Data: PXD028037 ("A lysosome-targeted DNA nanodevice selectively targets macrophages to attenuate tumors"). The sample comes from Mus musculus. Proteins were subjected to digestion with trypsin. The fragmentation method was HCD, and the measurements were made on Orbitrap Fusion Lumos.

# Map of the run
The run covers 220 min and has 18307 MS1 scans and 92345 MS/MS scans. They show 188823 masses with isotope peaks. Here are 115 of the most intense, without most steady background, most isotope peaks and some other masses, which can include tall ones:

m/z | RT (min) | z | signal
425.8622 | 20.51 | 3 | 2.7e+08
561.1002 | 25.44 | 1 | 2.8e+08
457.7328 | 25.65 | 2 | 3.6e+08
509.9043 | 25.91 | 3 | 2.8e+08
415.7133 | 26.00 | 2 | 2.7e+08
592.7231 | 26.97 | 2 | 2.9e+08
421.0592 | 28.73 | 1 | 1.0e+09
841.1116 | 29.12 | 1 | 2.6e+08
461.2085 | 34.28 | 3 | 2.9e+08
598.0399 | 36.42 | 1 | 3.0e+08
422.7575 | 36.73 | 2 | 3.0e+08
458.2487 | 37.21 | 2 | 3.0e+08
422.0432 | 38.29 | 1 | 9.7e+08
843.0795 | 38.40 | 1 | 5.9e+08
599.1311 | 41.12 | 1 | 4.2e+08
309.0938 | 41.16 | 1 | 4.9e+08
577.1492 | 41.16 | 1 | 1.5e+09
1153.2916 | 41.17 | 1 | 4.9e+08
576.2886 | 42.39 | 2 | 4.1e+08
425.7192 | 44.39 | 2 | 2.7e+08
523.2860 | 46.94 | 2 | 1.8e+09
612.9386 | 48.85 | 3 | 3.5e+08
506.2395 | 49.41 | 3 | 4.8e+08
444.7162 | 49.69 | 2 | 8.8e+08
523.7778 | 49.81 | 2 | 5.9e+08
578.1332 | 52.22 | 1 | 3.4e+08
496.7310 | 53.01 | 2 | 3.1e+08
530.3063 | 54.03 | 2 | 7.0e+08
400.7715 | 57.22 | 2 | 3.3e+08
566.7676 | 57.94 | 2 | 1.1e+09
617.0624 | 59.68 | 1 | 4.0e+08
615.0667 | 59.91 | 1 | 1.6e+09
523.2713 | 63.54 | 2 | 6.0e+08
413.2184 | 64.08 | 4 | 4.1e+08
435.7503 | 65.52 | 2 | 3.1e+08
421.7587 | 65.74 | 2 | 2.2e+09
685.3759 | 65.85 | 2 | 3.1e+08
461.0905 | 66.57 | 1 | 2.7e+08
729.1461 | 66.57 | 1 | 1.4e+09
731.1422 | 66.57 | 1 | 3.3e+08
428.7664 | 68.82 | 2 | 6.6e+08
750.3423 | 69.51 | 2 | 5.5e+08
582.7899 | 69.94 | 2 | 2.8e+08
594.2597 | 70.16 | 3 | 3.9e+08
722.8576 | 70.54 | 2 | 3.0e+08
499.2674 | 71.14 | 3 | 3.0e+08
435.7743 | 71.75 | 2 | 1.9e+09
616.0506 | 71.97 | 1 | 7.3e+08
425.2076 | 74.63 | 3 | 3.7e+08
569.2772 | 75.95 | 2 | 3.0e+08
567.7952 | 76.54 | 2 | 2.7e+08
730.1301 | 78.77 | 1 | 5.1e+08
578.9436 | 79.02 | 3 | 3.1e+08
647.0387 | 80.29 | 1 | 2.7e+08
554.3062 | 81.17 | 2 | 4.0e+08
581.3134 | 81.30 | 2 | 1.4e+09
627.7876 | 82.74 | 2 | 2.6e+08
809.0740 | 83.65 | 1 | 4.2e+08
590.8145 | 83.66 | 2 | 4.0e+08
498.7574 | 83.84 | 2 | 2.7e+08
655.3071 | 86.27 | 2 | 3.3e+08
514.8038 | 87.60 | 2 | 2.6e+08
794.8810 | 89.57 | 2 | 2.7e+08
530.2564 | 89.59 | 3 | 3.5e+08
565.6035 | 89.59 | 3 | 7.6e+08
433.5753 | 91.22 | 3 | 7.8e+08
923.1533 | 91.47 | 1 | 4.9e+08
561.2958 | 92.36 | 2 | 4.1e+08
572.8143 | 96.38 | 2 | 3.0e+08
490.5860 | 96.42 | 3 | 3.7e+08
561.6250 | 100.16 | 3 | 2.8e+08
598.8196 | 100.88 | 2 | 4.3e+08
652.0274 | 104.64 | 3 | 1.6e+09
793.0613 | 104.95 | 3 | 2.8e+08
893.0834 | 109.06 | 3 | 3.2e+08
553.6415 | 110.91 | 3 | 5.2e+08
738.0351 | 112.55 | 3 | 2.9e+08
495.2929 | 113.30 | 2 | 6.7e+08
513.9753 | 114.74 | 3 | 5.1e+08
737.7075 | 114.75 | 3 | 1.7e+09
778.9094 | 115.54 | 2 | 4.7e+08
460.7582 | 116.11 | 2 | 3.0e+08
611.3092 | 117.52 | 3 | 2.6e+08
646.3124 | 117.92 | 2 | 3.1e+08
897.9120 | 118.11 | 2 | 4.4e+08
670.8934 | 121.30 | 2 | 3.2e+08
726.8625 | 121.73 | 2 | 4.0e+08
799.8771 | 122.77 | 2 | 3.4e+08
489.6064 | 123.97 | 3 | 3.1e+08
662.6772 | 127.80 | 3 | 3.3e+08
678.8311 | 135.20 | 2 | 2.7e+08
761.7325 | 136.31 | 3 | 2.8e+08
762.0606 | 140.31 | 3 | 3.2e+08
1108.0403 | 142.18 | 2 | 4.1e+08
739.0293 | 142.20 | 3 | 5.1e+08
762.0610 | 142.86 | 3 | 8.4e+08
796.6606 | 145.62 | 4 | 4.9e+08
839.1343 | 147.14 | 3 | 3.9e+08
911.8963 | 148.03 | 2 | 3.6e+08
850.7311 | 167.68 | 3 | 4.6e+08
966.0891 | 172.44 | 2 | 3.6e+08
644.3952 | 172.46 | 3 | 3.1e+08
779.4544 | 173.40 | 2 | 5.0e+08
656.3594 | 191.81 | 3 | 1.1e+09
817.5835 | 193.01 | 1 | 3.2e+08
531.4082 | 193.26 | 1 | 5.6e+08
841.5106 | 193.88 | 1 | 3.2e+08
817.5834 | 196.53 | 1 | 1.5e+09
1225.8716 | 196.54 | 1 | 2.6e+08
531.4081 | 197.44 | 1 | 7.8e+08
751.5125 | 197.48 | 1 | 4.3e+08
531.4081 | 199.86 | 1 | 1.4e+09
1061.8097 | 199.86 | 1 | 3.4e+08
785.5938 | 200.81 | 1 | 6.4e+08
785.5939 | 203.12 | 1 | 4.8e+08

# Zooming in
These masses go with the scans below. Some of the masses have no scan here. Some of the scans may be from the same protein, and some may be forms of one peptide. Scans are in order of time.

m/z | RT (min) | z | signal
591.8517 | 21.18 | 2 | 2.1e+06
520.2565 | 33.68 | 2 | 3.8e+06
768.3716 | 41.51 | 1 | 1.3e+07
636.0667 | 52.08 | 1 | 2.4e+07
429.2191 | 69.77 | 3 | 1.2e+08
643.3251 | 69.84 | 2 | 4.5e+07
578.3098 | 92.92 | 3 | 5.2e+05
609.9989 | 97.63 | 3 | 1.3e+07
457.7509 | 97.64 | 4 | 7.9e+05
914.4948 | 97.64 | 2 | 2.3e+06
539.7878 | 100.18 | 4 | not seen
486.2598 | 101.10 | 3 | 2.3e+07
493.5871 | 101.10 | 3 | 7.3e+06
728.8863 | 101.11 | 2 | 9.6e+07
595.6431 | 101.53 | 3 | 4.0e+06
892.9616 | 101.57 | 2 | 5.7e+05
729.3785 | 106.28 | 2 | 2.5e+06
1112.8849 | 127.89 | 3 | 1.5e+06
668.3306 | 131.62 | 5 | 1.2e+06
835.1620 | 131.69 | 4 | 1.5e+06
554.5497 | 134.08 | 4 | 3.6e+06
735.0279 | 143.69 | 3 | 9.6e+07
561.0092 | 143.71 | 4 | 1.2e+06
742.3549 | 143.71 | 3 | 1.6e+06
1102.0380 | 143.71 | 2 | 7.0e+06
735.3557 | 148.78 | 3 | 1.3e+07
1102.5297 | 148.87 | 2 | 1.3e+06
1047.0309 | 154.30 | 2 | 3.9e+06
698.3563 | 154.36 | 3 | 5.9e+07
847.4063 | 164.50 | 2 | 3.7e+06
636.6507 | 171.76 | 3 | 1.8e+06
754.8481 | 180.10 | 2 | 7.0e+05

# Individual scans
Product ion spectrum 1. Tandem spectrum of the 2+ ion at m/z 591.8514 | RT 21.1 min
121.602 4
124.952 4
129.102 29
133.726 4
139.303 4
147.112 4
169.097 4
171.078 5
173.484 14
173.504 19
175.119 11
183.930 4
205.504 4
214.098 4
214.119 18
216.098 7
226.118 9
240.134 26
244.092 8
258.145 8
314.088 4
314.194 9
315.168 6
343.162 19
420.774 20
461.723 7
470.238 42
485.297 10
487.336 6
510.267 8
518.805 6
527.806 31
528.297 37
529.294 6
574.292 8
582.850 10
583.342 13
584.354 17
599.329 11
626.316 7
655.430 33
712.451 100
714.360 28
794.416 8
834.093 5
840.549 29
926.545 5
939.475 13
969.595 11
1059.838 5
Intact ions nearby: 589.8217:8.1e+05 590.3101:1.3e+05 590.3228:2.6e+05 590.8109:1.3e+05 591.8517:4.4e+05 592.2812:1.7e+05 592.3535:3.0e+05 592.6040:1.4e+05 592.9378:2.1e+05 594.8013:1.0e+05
Fragment matches:
ion	m/z
y1	147.112
y4	487.336
y6	655.430
y7	712.451
y8	840.549
y8^2	420.774
y9	969.595
y9^2	485.297
b3	214.119
b4	343.162
b11^2	518.805
y1-18	129.102
b6-18	510.267
a4	315.168
precursor-18^2	582.850
precursor-17^2	583.342
int(PA)	169.097
int(GPA)	226.118
int(PAA)	240.134
int(EK)	258.145
Leading candidate: GGVEKGPAALRK [very strong, 99%]
Source protein: Arginase-1 (Arg1, Q61176)

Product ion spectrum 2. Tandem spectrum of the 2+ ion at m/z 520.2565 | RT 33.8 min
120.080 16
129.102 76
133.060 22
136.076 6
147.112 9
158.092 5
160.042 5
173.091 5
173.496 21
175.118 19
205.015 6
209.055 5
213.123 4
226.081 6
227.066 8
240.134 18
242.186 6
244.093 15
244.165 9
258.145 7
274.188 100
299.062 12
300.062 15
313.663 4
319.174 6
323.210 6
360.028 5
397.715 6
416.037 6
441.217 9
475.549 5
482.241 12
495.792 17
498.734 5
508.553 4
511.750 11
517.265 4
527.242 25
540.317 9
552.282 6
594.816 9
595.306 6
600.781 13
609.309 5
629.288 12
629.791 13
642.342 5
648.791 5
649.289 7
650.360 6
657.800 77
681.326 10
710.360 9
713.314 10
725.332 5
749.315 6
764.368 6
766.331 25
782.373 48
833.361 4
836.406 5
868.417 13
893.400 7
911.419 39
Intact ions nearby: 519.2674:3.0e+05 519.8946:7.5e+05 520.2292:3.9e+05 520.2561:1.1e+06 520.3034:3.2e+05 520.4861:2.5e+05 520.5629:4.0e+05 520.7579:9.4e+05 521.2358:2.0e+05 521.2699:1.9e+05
Fragment matches:
ion	m/z
y1	175.118
y2	274.188
y4	552.282
y5	681.326
y6	782.373
y7	911.419
b2	258.145
b6	766.331
y1-17	158.092
y6-18	764.368
y7-18	893.400
b2-18	240.134
b6-17	749.315
precursor-17^2	511.750
Imm-Y	136.076
Leading candidate: KETEYDVR [very strong, 99%]
Source protein: Arginase-1 (Arg1, Q61176)

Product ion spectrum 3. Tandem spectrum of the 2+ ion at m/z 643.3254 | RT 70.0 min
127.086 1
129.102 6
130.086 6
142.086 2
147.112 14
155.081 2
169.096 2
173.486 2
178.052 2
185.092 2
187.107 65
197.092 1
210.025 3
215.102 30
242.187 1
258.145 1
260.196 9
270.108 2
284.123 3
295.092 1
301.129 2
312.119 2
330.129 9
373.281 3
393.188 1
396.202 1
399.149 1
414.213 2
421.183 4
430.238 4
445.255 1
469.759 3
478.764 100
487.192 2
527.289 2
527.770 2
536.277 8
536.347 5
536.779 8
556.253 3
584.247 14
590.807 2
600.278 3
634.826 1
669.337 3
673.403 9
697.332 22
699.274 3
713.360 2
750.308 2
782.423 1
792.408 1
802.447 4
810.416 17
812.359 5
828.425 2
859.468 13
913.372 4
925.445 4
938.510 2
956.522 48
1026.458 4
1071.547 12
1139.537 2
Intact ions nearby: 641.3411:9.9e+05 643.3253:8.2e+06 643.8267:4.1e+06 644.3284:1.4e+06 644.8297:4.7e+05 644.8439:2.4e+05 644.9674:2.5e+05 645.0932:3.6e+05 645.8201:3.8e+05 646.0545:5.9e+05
Fragment matches:
ion	m/z
y1	147.112
y2	260.196
y3	373.281
y4	536.347
y5	673.403
y6	802.447
y7	859.468
y7^2	430.238
y8	956.522
y8^2	478.764
y9	1071.547
y9^2	536.277
b2	215.102
b3	330.129
b7	750.308
b8	913.372
b9	1026.458
b10	1139.537
y1-18	129.102
y1-17	130.086
y2-18	242.187
y8-18	938.510
y8-18^2	469.759
y9-17^2	527.770
b2-18	197.092
b3-18	312.119
a2	187.107
int(PG-28)	127.086
int(PG)	155.081
int(DPG)	270.108
int(PGE)	284.123
int(HY)	301.129
int(DPGE)	399.149
int(HYI)	414.213
int(PGEH)	421.183
int(GEHY)	487.192
int(PGEHY)	584.247
int(PGEHYI)	697.332
y9^2 isotope	536.779
Leading candidate: DVDPGEHYIIK [very strong, 99%]
Source protein: Arginase-1 (Arg1, Q61176)

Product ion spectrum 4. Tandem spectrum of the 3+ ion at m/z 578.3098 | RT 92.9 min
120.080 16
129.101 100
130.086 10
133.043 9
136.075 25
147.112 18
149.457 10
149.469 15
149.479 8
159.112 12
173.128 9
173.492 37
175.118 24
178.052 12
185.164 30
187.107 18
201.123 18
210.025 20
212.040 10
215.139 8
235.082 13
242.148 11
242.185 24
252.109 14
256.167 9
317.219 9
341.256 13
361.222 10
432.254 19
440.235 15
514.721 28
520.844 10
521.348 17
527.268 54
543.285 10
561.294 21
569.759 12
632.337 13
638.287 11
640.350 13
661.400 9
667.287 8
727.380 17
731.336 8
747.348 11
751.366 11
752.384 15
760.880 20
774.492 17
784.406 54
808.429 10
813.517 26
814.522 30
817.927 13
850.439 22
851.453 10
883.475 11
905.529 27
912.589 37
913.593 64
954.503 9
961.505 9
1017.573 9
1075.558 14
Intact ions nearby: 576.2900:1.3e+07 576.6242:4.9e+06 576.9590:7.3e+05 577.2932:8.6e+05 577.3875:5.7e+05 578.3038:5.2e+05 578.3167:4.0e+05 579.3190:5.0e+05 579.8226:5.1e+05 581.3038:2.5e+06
Fragment matches:
ion	m/z
y1	175.118
y4	440.235
y5	527.268
y6	640.350
y7	727.380
y8	784.406
y9	883.475
y10	954.503
y16^2	760.880
b9	850.439
b12-18	1075.558
a2	185.164
a3	242.185
Leading candidate: VLGGDHSLAVGSISGHAR [very strong, 99%]
Source protein: Arginase-1 (Arg1, Q61176)

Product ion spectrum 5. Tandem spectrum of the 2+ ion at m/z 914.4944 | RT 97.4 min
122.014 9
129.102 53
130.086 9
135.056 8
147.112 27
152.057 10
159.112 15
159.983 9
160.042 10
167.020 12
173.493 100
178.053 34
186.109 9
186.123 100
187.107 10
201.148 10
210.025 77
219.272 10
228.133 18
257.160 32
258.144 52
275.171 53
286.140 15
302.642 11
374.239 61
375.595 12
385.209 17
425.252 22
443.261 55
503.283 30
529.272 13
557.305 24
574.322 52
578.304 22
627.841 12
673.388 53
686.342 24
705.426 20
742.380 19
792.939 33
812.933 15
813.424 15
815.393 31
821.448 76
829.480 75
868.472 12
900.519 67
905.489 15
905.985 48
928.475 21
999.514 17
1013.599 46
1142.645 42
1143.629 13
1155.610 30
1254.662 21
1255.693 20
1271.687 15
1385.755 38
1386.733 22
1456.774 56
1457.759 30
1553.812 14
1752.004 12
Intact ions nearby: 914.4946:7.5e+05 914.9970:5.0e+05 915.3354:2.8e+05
Fragment matches:
ion	m/z
y1	147.112
y2	275.171
y3	374.239
y4	503.283
y5	574.322
y6	673.388
y8	829.480
y9	900.519
y10	1013.599
y11	1142.645
y12	1271.687
y14	1456.774
y15^2	792.939
y16^2	821.448
b2	187.107
b5	443.261
b6	557.305
b7	686.342
b8	815.393
b9	928.475
b10	999.514
b12	1155.610
b12^2	578.304
b13	1254.662
b13^2	627.841
b16	1553.812
y1-18	129.102
y1-17	130.086
y2-18	257.160
y2-17	258.144
y16-17^2	812.933
b5-18	425.252
a2	159.112
precursor-18^2	905.489
precursor-17^2	905.985
int(GK)	186.123
int(VQ)	228.133
Leading candidate: SVGKANEELAGVVAEVQK [very strong, 99%]
Source protein: Arginase-1 (Arg1, Q61176)

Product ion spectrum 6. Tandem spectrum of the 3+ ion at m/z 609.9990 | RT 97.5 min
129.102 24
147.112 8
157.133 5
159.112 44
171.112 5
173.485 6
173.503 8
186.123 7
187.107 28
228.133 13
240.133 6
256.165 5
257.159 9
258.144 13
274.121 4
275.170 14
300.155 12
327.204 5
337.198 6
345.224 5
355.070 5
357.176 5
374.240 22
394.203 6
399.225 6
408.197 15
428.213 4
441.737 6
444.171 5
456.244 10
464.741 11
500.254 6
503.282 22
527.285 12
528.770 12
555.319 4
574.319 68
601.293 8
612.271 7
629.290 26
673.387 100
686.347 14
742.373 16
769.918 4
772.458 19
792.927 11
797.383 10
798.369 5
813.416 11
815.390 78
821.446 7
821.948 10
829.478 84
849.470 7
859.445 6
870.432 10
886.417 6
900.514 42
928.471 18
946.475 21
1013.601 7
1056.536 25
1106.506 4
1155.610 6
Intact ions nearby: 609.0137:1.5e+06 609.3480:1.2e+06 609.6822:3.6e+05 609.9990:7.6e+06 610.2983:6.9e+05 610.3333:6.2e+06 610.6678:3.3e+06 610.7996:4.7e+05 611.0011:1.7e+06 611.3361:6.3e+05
Same neutral mass as scan 5, at another charge and at about the same time. Recurring here: that scan's y4, y5, y6, y8, y9, y10, y15^2 and y16^2.
Fragment matches:
ion	m/z
y1	147.112
y2	275.170
y3	374.240
y4	503.282
y5	574.319
y6	673.387
y6^2	337.198
y7	772.458
y8	829.478
y9	900.514
y10	1013.601
y15^2	792.927
y16^2	821.446
b2	187.107
b7	686.347
b8	815.390
b8^2	408.197
b9	928.471
b9^2	464.741
b10^2	500.254
b11	1056.536
b11^2	528.770
b12	1155.610
y1-18	129.102
y2-18	257.159
y2-17	258.144
b8-18	797.383
b8-17	798.369
a2	159.112
int(VA)	171.112
int(GK)	186.123
int(VQ)	228.133
int(GVV)	256.165
int(VAE)	300.155
int(AGVV)	327.204
int(EVQ)	357.176
int(VVAE)	399.225
int(AEVQ)	428.213
int(ANEE)	444.171
y16^2 isotope	821.948
Leading candidate: SVGKANEELAGVVAEVQK [very strong, 99%]
Source protein: Arginase-1 (Arg1, Q61176)

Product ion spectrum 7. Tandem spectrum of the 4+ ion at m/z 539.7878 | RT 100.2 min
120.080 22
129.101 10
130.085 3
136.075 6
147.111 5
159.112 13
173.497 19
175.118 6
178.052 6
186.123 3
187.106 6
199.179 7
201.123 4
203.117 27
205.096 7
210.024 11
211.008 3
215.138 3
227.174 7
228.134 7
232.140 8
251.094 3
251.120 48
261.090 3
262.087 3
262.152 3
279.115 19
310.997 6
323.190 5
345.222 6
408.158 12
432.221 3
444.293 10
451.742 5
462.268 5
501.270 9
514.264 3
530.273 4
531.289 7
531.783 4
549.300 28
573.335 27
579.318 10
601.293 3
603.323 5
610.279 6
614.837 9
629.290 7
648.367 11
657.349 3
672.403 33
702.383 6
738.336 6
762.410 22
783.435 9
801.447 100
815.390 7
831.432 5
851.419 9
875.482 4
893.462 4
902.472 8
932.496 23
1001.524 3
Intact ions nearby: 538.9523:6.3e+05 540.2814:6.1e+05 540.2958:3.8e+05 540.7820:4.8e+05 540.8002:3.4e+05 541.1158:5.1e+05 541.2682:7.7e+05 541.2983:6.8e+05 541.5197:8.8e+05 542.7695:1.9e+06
Against scan 6, this peptide measures about 328.15 Da heavier. Recurring here: that scan's b2 and b8. Moved by the same mass: that scan's y2 to 603.323 (y5 here), y3 to 702.383 (y6 here), y4 to 831.432 (y7 here), y5 to 902.472 (y8 here), y6 to 1001.524 (y9 here).
Fragment matches:
ion	m/z
y1	175.118
y2	232.140
y5	603.323
y6	702.383
y7	831.432
y8	902.472
y8^2	451.742
y9	1001.524
y9^2	501.270
y11^2	579.318
y12^2	614.837
y19^3	657.349
b2	187.106
b8	815.390
a2	159.112
Leading candidate: SVGKANEELAGVVAEVQKN[Deamidated]GR [very strong, 98%]
Source protein: Arginase-1 (Arg1, Q61176)

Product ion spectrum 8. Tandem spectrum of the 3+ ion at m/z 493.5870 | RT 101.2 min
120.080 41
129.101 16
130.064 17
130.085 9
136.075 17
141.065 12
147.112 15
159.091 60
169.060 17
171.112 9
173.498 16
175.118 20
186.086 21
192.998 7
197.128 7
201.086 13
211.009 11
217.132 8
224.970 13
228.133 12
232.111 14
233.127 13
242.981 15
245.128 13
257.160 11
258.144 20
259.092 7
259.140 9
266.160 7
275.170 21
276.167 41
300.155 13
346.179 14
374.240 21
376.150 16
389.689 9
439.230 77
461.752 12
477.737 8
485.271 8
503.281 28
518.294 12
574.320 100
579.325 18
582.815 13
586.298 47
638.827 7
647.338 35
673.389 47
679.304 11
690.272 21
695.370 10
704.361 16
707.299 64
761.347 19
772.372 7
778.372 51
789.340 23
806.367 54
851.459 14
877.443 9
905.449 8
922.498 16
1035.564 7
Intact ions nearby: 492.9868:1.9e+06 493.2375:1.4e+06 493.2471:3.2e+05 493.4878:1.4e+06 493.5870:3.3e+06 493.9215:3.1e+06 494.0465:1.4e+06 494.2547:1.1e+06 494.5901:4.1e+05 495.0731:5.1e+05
Fragment matches: nothing assigned
Leading candidate: no peptide assigned

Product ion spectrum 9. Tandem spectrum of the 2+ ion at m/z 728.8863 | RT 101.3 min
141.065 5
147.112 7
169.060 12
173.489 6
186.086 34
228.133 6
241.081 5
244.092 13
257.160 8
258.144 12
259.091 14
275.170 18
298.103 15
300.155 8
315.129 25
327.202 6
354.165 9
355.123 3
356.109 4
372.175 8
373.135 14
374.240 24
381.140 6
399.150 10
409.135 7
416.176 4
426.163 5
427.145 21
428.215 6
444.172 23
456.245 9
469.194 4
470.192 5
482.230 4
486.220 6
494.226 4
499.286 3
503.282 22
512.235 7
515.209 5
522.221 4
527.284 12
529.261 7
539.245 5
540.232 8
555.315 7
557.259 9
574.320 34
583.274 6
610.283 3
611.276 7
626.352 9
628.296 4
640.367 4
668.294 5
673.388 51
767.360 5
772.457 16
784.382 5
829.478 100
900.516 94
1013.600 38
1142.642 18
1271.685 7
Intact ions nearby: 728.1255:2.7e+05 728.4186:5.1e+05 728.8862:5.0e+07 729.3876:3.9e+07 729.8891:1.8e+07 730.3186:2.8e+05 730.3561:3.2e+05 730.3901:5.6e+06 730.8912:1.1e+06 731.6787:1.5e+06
Relative to scan 5, the neutral mass is about 371.22 Da lighter. Shared peaks include that scan's y4, y5, y6, y8, y9, y10, y11 and y12. Moved by the same mass: scan 5's b6 to 186.086 (b2 here), b7 to 315.129 (b3 here), b8 to 444.172 (b4 here), b9 to 557.259 (b5 here), b10 to 628.296 (b6 here).
Fragment matches:
ion	m/z
y1	147.112
y2	275.170
y3	374.240
y4	503.282
y5	574.320
y6	673.388
y7	772.457
y8	829.478
y9	900.516
y10	1013.600
y11	1142.642
y12	1271.685
b2	186.086
b3	315.129
b4	444.172
b5	557.259
b6	628.296
b8	784.382
y2-18	257.160
y2-17	258.144
b2-17	169.060
b3-17	298.103
b4-18	426.163
b4-17	427.145
b5-18	539.245
b5-17	540.232
b6-18	610.283
b7-17	668.294
b8-17	767.360
a4	416.176
a5	529.261
int(VQ)	228.133
int(EE-18)	241.081
int(NE)	244.092
int(EE)	259.091
int(VAE)	300.155
int(AGVV)	327.202
int(EEL-18)	354.165
int(NEE-18)	355.123
int(EEL)	372.175
int(NEE)	373.135
int(AEVQ)	428.215
int(NEEL)	486.220
Leading candidate: ANEELAGVVAEVQK [very strong, 99%]
Source protein: Arginase-1 (Arg1, Q61176)

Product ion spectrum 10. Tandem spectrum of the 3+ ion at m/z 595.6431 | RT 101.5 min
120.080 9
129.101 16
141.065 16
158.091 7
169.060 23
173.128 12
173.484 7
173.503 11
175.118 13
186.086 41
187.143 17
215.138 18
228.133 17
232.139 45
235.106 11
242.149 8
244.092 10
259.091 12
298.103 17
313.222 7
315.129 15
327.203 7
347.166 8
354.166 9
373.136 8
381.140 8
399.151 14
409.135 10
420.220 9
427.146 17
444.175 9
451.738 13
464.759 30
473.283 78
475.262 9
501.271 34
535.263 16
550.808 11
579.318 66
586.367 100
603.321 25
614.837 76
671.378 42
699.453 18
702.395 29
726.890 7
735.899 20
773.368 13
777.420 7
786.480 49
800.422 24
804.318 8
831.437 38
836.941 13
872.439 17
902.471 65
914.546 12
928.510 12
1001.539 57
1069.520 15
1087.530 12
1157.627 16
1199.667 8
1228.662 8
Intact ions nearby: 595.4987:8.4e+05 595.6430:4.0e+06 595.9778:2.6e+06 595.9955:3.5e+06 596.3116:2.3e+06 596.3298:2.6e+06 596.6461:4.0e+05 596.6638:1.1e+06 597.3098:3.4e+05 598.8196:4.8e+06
Against scan 7, this peptide measures about 371.21 Da lighter. Shared peaks include that scan's y6, y7, y8, y8^2, y9, y9^2, y11^2 and y12^2. Shifted by that mass: scan 7's b8 to 444.175 (b4 here).
Fragment matches:
ion	m/z
y1	175.118
y2	232.139
y3	347.166
y4	475.262
y5	603.321
y6	702.395
y7	831.437
y8	902.471
y8^2	451.738
y9	1001.539
y9^2	501.271
y10^2	550.808
y11	1157.627
y11^2	579.318
y12	1228.662
y12^2	614.837
y13^2	671.378
y14^2	735.899
y15^2	800.422
b2	186.086
b3	315.129
b4	444.175
y14-18^2	726.890
b2-17	169.060
b3-17	298.103
b4-17	427.146
a2	158.091
int(VQ)	228.133
int(LAG)	242.149
int(NE)	244.092
int(EE)	259.091
int(AGVV)	327.203
int(NEE)	373.136
Leading candidate: ANEELAGVVAEVQKN[Deamidated]GR [very strong, 99%]
Source protein: Arginase-1 (Arg1, Q61176)

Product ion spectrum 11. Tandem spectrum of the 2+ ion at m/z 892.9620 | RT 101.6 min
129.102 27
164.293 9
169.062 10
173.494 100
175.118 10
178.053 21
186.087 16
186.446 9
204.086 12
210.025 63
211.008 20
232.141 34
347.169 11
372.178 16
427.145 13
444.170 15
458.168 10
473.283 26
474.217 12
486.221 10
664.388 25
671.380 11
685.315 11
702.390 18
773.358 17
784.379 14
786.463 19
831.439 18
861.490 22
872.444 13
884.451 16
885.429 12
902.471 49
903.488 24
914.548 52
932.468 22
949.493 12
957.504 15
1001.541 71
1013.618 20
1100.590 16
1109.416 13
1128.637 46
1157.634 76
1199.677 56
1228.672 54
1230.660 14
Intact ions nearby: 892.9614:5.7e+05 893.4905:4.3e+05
The same neutral mass as scan 10, in a different charge state and at about the same time. The peaks in common include that scan's y3, y6, y7, y8, y9, y11, y12 and y13^2.
Fragment matches:
ion	m/z
y1	175.118
y2	232.141
y3	347.169
y6	702.390
y7	831.439
y8	902.471
y9	1001.541
y10	1100.590
y11	1157.634
y12	1228.672
y13^2	671.380
b2	186.087
b4	444.170
b7	685.315
b8	784.379
y8-17	885.429
b2-17	169.062
b4-17	427.145
precursor-17^2	884.451
int(EEL)	372.178
int(NEEL)	486.221
Leading candidate: ANEELAGVVAEVQKN[Deamidated]GR [very strong, 98%]
Source protein: Arginase-1 (Arg1, Q61176)

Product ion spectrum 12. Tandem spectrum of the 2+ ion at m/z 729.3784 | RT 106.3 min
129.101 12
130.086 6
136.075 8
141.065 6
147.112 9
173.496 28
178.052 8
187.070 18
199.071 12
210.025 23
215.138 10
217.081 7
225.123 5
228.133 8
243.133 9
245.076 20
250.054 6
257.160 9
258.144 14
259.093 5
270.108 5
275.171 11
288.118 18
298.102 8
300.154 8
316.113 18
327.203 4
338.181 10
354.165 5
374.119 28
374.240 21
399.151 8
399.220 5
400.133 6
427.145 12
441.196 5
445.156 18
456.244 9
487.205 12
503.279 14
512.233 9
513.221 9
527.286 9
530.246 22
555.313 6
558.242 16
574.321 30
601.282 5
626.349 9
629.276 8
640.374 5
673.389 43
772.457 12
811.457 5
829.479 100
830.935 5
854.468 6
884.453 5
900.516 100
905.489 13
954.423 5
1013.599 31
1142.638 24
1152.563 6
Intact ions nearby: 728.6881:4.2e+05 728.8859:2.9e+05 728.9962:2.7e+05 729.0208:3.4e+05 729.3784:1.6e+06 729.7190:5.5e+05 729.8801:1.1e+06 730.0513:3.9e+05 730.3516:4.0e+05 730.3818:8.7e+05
Relative to scan 9, this peptide measures about 0.98 Da heavier. Shared peaks include scan 9's y4, y5, y6, y7, y8, y9, y10 and y11. Shifted by that mass: that scan's b2 to 187.070, b3 to 316.113, b4 to 445.156, b5 to 558.242, b6 to 629.276.
Fragment matches:
ion	m/z
y1	147.112
y2	275.171
y3	374.240
y4	503.279
y5	574.321
y6	673.389
y7	772.457
y8	829.479
y9	900.516
y10	1013.599
y11	1142.638
b2	187.070
b3	316.113
b4	445.156
b5	558.242
b6	629.276
y1-18	129.101
y1-17	130.086
y2-18	257.160
y2-17	258.144
y8-18	811.457
b3-18	298.102
b4-18	427.145
a3	288.118
a5	530.246
a6	601.282
int(EL-28)	215.138
int(N[Deamidated]E-28)	217.081
int(EL-18)	225.123
int(VQ)	228.133
int(EL)	243.133
int(N[Deamidated]E)	245.076
int(EE)	259.093
int(VAE)	300.154
int(AGVV)	327.203
int(N[Deamidated]EE)	374.119
int(VVAE)	399.220
int(N[Deamidated]EEL)	487.205
Leading candidate: AN[Deamidated]EELAGVVAEVQK [very strong, 98%]
Source protein: Arginase-1 (Arg1, Q61176)

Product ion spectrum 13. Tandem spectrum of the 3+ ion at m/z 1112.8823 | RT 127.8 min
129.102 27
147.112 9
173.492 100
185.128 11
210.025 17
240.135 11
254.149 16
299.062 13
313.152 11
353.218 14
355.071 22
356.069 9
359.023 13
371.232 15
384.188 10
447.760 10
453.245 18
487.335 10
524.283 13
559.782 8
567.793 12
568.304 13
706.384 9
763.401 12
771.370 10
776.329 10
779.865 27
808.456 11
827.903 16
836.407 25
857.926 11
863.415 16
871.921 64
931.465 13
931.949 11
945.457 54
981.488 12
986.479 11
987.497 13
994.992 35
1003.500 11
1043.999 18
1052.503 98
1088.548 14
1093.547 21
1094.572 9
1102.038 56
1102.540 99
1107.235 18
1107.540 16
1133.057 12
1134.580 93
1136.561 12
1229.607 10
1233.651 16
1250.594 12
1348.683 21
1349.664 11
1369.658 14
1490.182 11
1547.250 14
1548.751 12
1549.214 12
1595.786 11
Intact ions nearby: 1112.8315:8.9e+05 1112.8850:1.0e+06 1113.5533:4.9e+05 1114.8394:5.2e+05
Fragment matches:
ion	m/z
y1	147.112
y7	808.456
y11	1233.651
y12	1348.683
y22^2	1229.607
b3	371.232
b9	1134.580
b9^2	567.793
b13^2	779.865
b14^2	836.407
b15^2	871.921
b16^2	945.457
b17^2	994.992
b18^2	1052.503
b19^2	1102.038
b28^2	1595.786
y1-18	129.102
y8-18^2	453.245
b3-18	353.218
b11-17	1369.658
b15-17^2	863.415
b17-17^2	986.479
b18-17^2	1043.999
int(LA)	185.128
b19^2 isotope	1102.540
Leading candidate: LKETEYDVRDHGDLAFVDVPNDSSFQIVK [strong, 90%]
Source protein: Arginase-1 (Arg1, Q61176)

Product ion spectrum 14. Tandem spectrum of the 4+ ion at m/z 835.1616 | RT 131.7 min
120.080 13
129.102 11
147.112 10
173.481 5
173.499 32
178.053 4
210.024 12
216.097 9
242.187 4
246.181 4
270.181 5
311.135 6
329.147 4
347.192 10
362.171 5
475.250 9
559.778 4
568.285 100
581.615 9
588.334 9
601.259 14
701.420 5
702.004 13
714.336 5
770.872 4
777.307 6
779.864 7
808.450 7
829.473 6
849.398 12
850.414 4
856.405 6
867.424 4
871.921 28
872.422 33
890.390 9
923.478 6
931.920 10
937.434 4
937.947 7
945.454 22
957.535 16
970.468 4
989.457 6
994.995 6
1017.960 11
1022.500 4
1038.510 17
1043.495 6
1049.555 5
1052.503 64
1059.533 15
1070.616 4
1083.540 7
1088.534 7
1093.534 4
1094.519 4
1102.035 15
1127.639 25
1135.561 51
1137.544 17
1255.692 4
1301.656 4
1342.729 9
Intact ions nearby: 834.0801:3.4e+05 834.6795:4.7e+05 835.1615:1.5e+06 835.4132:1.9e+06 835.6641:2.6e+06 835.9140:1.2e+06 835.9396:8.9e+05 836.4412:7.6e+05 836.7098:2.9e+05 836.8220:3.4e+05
Relative to scan 13, this peptide measures about 0.99 Da heavier. Recurring here: scan 13's b13^2, b15^2, b16^2, b17^2, b18^2, b19^2, y1 and y7.
Fragment matches:
ion	m/z
y1	147.112
y2	246.181
y7	808.450
y8	923.478
y9	1038.510
y10	1135.561
y10^2	568.285
b2	242.187
b13^2	779.864
b15^2	871.921
b15^3	581.615
b16^2	945.454
b17^2	994.995
b18^2	1052.503
b18^3	702.004
b19^2	1102.035
y1-18	129.102
b18-18^2	1043.495
int(FVD)	362.171
Imm-F	120.080
b15^2 isotope	872.422
Leading candidate: LKETEYDVRDHGDLAFVDVPN[Deamidated]DSSFQIVK [strong, 90%]
Source protein: Arginase-1 (Arg1, Q61176)

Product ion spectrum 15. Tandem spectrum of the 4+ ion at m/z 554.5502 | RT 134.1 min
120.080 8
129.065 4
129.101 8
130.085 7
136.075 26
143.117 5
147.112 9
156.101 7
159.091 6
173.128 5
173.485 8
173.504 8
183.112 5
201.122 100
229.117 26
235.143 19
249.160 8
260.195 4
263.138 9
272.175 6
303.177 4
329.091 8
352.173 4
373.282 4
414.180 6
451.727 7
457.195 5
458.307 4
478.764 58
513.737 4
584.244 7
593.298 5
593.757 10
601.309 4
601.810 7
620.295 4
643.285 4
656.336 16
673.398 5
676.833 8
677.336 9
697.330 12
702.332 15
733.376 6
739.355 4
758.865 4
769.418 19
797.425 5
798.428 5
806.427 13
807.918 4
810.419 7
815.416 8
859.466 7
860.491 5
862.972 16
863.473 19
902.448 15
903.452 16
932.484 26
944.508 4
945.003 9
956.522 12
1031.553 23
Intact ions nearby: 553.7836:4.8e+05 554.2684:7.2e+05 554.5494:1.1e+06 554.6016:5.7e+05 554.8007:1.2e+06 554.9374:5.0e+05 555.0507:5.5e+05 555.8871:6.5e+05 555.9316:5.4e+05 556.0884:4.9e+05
Compared with scan 3, the neutral mass is about 929.54 Da heavier. Shared peaks include scan 3's y1, y2, y3, y5, y7, y8 and y8^2.
Fragment matches:
ion	m/z
y1	147.112
y2	260.195
y3	373.282
y5	673.398
y7	859.466
y8	956.522
y8^2	478.764
y14^2	806.427
y15^2	862.972
y16^2	944.508
b2	229.117
y1-18	129.101
y1-17	130.085
y13-17^2	769.418
y14-18^2	797.425
a2	201.122
int(VY-28)	235.143
int(VY)	263.138
int(PGEHY)	584.244
int(PGEHYI)	697.330
Imm-Y	136.075
y15^2 isotope	863.473
y16^2 isotope	945.003
Leading candidate: DIVYIGLRDVDPGEHYIIK [very strong, 99%]
Source protein: Arginase-1 (Arg1, Q61176)

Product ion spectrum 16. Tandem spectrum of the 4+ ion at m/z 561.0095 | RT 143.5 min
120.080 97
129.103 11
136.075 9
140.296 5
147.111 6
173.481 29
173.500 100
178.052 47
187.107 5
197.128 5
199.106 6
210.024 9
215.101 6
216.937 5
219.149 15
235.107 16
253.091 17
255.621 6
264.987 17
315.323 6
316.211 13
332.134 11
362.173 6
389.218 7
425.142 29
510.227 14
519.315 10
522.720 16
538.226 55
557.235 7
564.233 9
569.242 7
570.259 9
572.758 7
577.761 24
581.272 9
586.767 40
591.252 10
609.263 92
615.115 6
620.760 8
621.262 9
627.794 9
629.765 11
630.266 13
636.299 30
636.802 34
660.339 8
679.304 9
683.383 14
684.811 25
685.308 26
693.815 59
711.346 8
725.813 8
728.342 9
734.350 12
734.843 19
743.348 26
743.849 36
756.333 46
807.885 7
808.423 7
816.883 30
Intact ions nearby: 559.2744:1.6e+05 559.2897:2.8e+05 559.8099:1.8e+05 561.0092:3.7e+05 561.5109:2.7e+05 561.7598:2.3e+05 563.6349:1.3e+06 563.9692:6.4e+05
Fragment matches:
ion	m/z
y1	147.111
y10^2	586.767
y11^2	636.299
y12^2	693.815
y13^2	743.348
y14^2	816.883
b2	253.091
b4	425.142
b5	538.226
b6	609.263
b7	756.333
y1-18	129.103
y10-18^2	577.761
y11-17^2	627.794
y12-18^2	684.811
y12-17^2	685.308
y13-18^2	734.350
y13-17^2	734.843
y14-18^2	807.885
b6-18	591.252
a5	510.227
a6	581.272
a7	728.342
int(VD-28)	187.107
int(VP)	197.128
int(VD)	215.101
int(SF)	235.107
int(FVD)	362.173
int(FQI)	389.218
Imm-F	120.080
y11^2 isotope	636.802
y13^2 isotope	743.849
Leading candidate: DHGDLAFVDVPNDSSFQIVK and a calcium ion in place of two protons (+37.947 Da), position not fixed by the fragments [weak, 40%] or none of these [weak, 60%]
Source protein: Arginase-1 (Arg1, Q61176), if the peptide is right

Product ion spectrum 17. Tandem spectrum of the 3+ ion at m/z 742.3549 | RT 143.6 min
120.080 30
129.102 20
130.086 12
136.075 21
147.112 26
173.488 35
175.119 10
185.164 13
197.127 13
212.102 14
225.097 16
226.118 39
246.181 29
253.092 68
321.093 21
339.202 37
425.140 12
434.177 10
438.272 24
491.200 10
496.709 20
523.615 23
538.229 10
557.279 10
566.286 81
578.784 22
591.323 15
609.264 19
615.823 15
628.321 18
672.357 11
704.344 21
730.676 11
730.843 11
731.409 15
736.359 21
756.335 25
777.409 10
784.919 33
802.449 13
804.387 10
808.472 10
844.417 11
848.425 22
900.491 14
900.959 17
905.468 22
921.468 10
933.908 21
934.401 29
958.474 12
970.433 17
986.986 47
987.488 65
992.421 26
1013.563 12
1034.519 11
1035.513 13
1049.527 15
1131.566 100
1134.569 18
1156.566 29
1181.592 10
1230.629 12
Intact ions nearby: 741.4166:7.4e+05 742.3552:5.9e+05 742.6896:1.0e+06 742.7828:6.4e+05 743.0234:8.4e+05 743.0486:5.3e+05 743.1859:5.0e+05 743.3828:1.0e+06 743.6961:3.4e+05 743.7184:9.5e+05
Against scan 13, this peptide measures about 1111.58 Da lighter. Recurring here: scan 13's y1 and y7. Moved by the same mass, divided by the ion's charge: scan 13's b18^2 to 496.709 (b9^2 here).
Fragment matches:
ion	m/z
y1	147.112
y2	246.181
y7	808.472
y10	1134.569
y15^2	844.417
y16^2	900.959
y17^2	958.474
y18^2	986.986
b2	253.092
b4	425.140
b5	538.229
b6	609.264
b7	756.335
b9	992.421
b9^2	496.709
b17^2	933.908
y1-18	129.102
y1-17	130.086
y8-18	905.468
a2	225.097
precursor-18^3	736.359
Imm-F	120.080
b17^2 isotope	934.401
y18^2 isotope	987.488
Leading candidate: DHGDLAFVDVPNDSSFQIVK, carrying a sodium ion in place of a proton (+21.982 Da) at an undetermined site [strong, 90%]
Source protein: Arginase-1 (Arg1, Q61176)

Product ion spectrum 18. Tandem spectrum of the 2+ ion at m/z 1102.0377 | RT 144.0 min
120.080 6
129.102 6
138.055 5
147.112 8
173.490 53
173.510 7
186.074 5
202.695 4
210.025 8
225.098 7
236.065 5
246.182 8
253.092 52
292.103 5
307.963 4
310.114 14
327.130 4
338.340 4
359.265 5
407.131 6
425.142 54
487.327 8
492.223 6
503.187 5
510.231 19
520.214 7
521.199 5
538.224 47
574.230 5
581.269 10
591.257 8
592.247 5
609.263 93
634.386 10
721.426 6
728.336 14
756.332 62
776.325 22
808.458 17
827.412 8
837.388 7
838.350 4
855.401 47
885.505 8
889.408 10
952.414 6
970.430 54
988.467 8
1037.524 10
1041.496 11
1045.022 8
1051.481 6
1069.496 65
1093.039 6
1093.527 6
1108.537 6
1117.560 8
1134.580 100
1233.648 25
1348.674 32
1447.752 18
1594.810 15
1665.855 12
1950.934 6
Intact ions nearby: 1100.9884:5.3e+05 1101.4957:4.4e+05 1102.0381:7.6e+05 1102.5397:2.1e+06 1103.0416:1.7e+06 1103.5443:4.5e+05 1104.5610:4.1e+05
Relative to scan 17, the neutral mass is about 21.98 Da lighter. Shared peaks include scan 17's b4, b5, b6, b7, y1, y2, y7 and y10. Moved by the same mass: that scan's b9 to 970.430.
Fragment matches:
ion	m/z
y1	147.112
y2	246.182
y3	359.265
y4	487.327
y5	634.386
y6	721.426
y7	808.458
y9	1037.524
y10	1134.580
y11	1233.648
y12	1348.674
y13	1447.752
y14	1594.810
y15	1665.855
b2	253.092
b3	310.114
b4	425.142
b5	538.224
b6	609.263
b7	756.332
b8	855.401
b9	970.430
b10	1069.496
y1-18	129.102
y10-17	1117.560
b3-18	292.103
b4-18	407.131
b5-18	520.214
b6-18	591.257
b8-18	837.388
b9-18	952.414
b10-18	1051.481
a2	225.098
a5	510.231
a6	581.269
a7	728.336
a10	1041.496
precursor-18^2	1093.039
precursor-17^2	1093.527
int(PND)	327.130
Imm-F	120.080
Leading candidate: DHGDLAFVDVPNDSSFQIVK [very strong, 99%]
Source protein: Arginase-1 (Arg1, Q61176)

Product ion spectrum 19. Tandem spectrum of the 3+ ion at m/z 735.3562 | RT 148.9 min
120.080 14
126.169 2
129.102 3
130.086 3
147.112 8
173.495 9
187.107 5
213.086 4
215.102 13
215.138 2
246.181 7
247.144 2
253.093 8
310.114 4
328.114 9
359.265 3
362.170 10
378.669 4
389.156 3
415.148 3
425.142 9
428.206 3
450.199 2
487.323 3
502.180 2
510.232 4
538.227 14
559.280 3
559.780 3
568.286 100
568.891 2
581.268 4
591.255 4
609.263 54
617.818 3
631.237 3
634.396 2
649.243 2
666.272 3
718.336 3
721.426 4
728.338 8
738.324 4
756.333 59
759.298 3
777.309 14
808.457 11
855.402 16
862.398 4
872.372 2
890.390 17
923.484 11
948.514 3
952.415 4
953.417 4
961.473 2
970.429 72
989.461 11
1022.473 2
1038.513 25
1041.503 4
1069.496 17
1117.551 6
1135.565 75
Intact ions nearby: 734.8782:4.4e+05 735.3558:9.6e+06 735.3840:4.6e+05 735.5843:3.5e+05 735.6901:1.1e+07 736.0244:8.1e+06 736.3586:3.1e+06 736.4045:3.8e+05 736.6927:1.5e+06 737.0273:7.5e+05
Relative to scan 18, this peptide measures about 0.99 Da heavier. The peaks in common include scan 18's b10, y1, y2, y3, y4, y5, y6 and y7. Shifted by that mass: that scan's y9 to 1038.513, y10 to 1135.565.
Fragment matches:
ion	m/z
y1	147.112
y2	246.181
y3	359.265
y4	487.323
y5	634.396
y6	721.426
y7	808.457
y8	923.484
y9	1038.513
y10	1135.565
y10^2	568.286
y11^2	617.818
b2	253.093
b3	310.114
b4	425.142
b5	538.227
b6	609.263
b7	756.333
b7^2	378.669
b8	855.402
b8^2	428.206
b9	970.429
b10	1069.496
y1-18	129.102
y1-17	130.086
y10-18	1117.551
y10-18^2	559.280
b6-18	591.255
b7-18	738.324
b9-18	952.415
a5	510.232
a6	581.268
a7	728.338
a10	1041.503
int(VD-28)	187.107
int(PN[Deamidated])	213.086
int(VD)	215.102
int(FV)	247.144
int(PN[Deamidated]D)	328.114
int(FVD)	362.170
int(PN[Deamidated]DS)	415.148
int(SSFQ)	450.199
int(PN[Deamidated]DSS)	502.180
int(PN[Deamidated]DSSF)	649.243
Imm-F	120.080
y10-18^2 isotope	559.780
b9-18 isotope	953.417
Leading candidate: DHGDLAFVDVPN[Deamidated]DSSFQIVK [very strong, 99%]
Source protein: Arginase-1 (Arg1, Q61176)

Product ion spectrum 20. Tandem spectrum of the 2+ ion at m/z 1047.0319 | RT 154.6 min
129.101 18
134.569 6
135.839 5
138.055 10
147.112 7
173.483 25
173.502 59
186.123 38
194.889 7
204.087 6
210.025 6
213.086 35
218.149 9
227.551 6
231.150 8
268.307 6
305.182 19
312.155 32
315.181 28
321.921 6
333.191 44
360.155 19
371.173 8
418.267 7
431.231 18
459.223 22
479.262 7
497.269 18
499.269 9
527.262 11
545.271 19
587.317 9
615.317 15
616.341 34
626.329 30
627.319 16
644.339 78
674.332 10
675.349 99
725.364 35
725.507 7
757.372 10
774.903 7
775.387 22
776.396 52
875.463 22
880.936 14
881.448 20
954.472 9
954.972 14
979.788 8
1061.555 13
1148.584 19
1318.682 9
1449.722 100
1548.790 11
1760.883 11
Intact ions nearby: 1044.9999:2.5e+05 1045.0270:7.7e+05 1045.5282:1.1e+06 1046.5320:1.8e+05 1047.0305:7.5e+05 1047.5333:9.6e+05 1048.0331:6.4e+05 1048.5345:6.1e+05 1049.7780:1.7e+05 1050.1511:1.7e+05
Fragment matches:
ion	m/z
y1	147.112
y2	218.149
y3	305.182
y4	418.267
y6	675.349
y7	776.396
y8	875.463
y9	1061.555
y10	1148.584
y13	1449.722
y13^2	725.364
y14	1548.790
y14^2	774.903
y16	1760.883
y16^2	880.936
y17^2	954.472
b2	186.123
b3	333.191
b5	545.271
b6	644.339
y1-18	129.101
b3-18	315.181
b5-18	527.262
b6-18	626.329
b6-17	627.319
a6	616.341
int(PD)	213.086
int(PDV)	312.155
int(FPD)	360.155
int(PC[Carbamidomethyl]I)	371.173
int(FPDV)	459.223
int(PGFSWV)	674.332
y17^2 isotope	954.972
Leading candidate: GKFPDVPGFSWVTPC[Carbamidomethyl]ISAK [very strong, 99%]
Source protein: Arginase-1 (Arg1, Q61176)

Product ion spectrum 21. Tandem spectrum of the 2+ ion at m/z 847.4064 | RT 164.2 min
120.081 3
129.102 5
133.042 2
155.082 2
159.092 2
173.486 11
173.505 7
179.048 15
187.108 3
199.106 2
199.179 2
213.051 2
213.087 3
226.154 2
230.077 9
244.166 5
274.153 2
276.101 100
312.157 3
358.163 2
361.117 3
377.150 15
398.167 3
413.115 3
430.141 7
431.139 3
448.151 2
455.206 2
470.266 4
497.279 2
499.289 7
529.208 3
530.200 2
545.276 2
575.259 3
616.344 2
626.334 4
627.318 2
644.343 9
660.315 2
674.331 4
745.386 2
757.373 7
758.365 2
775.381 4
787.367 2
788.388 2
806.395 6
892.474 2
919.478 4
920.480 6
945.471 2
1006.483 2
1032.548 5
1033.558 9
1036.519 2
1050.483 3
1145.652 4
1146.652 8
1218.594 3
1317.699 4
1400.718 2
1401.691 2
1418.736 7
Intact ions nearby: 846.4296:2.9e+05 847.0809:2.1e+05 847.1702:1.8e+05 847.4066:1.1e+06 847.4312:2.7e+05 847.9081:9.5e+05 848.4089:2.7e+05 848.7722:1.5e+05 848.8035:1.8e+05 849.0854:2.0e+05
Relative to scan 20, this peptide measures about 399.25 Da lighter. Recurring here: that scan's b5 and b6. Shifted by that mass: scan 20's y6 to 276.101 (y2 here), y7 to 377.150 (y3 here), y13 to 1050.483 (y9 here).
Fragment matches:
ion	m/z
y1	179.048
y2	276.101
y3	377.150
y9	1050.483
b5	545.276
b6	644.343
b9	945.471
b11	1218.594
b13	1418.736
b6-18	626.334
b6-17	627.318
b13-18	1400.718
b13-17	1401.691
a6	616.344
int(PG)	155.082
int(PD)	213.087
int(PDV)	312.157
int(PGFSWV)	674.331
Imm-F	120.081
Imm-C(cam)	133.042
Imm-W	159.092
Leading candidate: GKFPDVPGFSWVTPC[Carbamidomethyl] [very strong, 99%]
Source protein: Arginase-1 (Arg1, Q61176)

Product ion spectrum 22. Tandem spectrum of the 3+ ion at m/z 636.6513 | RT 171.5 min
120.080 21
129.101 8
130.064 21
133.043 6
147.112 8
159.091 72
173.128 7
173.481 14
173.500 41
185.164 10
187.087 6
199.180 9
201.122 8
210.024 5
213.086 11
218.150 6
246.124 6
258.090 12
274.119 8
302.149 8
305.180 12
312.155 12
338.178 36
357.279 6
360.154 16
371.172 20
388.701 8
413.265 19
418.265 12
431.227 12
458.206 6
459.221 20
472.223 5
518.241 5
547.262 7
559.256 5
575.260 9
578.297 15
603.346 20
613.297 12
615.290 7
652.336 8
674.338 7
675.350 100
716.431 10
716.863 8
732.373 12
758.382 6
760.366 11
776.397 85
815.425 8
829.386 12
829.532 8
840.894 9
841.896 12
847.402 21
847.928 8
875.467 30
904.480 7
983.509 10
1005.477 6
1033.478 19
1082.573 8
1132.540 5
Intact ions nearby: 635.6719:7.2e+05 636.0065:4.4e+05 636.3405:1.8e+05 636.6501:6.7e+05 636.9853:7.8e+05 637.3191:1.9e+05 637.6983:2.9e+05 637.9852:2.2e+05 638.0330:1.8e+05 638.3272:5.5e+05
Compared with scan 20, the neutral mass is about 185.12 Da lighter. Recurring here: that scan's y1, y2, y3, y4, y6, y7 and y8. Shifted by that mass: scan 20's b5 to 360.154 (b3 here), b6 to 459.221 (b4 here).
Fragment matches:
ion	m/z
y1	147.112
y2	218.150
y3	305.180
y4	418.265
y5	578.297
y6	675.350
y6^2	338.178
y7	776.397
y7^2	388.701
y8	875.467
b3	360.154
b4	459.221
b6	613.297
b7	760.366
b8	847.402
b9	1033.478
b10	1132.540
y1-18	129.101
y2-17	201.122
y7-18	758.382
b8-18	829.386
a4	431.227
a7	732.373
a9	1005.477
int(PD)	213.086
int(SW-28)	246.124
int(PC[Carbamidomethyl])	258.090
int(SW)	274.119
int(PGF)	302.149
int(PDV)	312.155
int(PC[Carbamidomethyl]I)	371.172
int(VTPC[Carbamidomethyl])	458.206
int(TPC[Carbamidomethyl]I)	472.223
int(PGFSW)	575.260
Imm-F	120.080
Imm-C(cam)	133.043
Imm-W	159.091
Leading candidate: FPDVPGFSWVTPC[Carbamidomethyl]ISAK [very strong, 98%]
Source protein: Arginase-1 (Arg1, Q61176)

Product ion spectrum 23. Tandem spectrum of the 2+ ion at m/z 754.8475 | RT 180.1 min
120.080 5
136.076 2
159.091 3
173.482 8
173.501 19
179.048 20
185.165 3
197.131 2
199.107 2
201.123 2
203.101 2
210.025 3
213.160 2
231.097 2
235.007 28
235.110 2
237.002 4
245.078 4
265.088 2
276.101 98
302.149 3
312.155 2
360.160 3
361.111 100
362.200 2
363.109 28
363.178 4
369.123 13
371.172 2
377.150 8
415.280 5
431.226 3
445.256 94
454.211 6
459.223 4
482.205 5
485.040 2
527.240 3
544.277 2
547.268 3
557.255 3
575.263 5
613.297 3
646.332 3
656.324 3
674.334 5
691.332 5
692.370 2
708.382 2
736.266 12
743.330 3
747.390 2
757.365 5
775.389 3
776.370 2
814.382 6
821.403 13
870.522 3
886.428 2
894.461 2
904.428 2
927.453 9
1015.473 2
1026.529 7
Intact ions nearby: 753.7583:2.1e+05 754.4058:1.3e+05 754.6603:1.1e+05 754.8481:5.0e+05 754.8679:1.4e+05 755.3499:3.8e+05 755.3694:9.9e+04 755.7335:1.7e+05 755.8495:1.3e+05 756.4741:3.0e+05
Relative to scan 21, this peptide measures about 185.12 Da lighter. Shared peaks include scan 21's y1, y2 and y3. Shifted by that mass: scan 21's b6 to 459.223 (b4 here).
Fragment matches:
ion	m/z
y1	179.048
y2	276.101
y3	377.150
b4	459.223
b6	613.297
b9-18	1015.473
a4	431.226
int(PGF)	302.149
int(PDV)	312.155
int(PGFSW)	575.263
Imm-F	120.080
Imm-W	159.091
Leading candidate: FPDVPGFSWVTPC[Carbamidomethyl] [very strong, 99%]
Source protein: Arginase-1 (Arg1, Q61176)

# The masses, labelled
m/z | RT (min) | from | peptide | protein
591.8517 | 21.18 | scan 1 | GGVEKGPAALRK | Arg1
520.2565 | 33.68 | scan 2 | KETEYDVR | Arg1
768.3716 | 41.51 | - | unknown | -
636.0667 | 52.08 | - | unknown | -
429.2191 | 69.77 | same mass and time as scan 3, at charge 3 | DVDPGEHYIIK | Arg1
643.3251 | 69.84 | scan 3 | DVDPGEHYIIK | Arg1
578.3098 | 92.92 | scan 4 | VLGGDHSLAVGSISGHAR | Arg1
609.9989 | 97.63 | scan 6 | SVGKANEELAGVVAEVQK | Arg1
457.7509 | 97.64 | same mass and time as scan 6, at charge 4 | SVGKANEELAGVVAEVQK | Arg1
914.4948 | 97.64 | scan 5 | SVGKANEELAGVVAEVQK | Arg1
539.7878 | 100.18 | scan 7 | SVGKANEELAGVVAEVQKN[Deamidated]GR | Arg1
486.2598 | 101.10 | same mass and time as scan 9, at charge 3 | ANEELAGVVAEVQK | Arg1
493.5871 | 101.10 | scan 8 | unknown | -
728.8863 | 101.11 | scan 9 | ANEELAGVVAEVQK | Arg1
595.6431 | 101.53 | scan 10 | ANEELAGVVAEVQKN[Deamidated]GR | Arg1
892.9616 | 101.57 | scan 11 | ANEELAGVVAEVQKN[Deamidated]GR | Arg1
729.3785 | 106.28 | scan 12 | AN[Deamidated]EELAGVVAEVQK | Arg1
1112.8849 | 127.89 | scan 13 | LKETEYDVRDHGDLAFVDVPNDSSFQIVK | Arg1
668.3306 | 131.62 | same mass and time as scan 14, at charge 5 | LKETEYDVRDHGDLAFVDVPN[Deamidated]DSSFQIVK | Arg1
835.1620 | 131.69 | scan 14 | LKETEYDVRDHGDLAFVDVPN[Deamidated]DSSFQIVK | Arg1
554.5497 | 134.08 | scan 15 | DIVYIGLRDVDPGEHYIIK | Arg1
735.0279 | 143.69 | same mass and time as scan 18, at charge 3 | DHGDLAFVDVPNDSSFQIVK | Arg1
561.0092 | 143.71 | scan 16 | DHGDLAFVDVPNDSSFQIVK, carrying a calcium ion in place of two protons (+37.947 Da) at an undetermined site (only a guess) | Arg1, if the peptide is right
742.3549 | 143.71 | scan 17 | DHGDLAFVDVPNDSSFQIVK + a sodium ion in place of a proton (+21.982 Da) (site open) | Arg1
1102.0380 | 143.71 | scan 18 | DHGDLAFVDVPNDSSFQIVK | Arg1
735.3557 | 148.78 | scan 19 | DHGDLAFVDVPN[Deamidated]DSSFQIVK | Arg1
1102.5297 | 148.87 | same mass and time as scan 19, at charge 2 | DHGDLAFVDVPN[Deamidated]DSSFQIVK | Arg1
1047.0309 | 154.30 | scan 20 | GKFPDVPGFSWVTPC[Carbamidomethyl]ISAK | Arg1
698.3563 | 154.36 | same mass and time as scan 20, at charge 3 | GKFPDVPGFSWVTPC[Carbamidomethyl]ISAK | Arg1
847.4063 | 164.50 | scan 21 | GKFPDVPGFSWVTPC[Carbamidomethyl] | Arg1
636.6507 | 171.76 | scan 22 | FPDVPGFSWVTPC[Carbamidomethyl]ISAK | Arg1
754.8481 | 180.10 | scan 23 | FPDVPGFSWVTPC[Carbamidomethyl] | Arg1

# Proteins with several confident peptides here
- Scans 1, 2, 3, 4, 5, 6, 7, 9, 10, 11, 12, 13, 14, 15, 17, 18, 19, 20, 21, 22 and 23: 15 peptides of Arginase-1 (Arg1, Q61176). These scans cover residues 22-33, 40-68, 72-92, 96-113 and 154-191 of its 323 residues. Scan 16 may belong here too.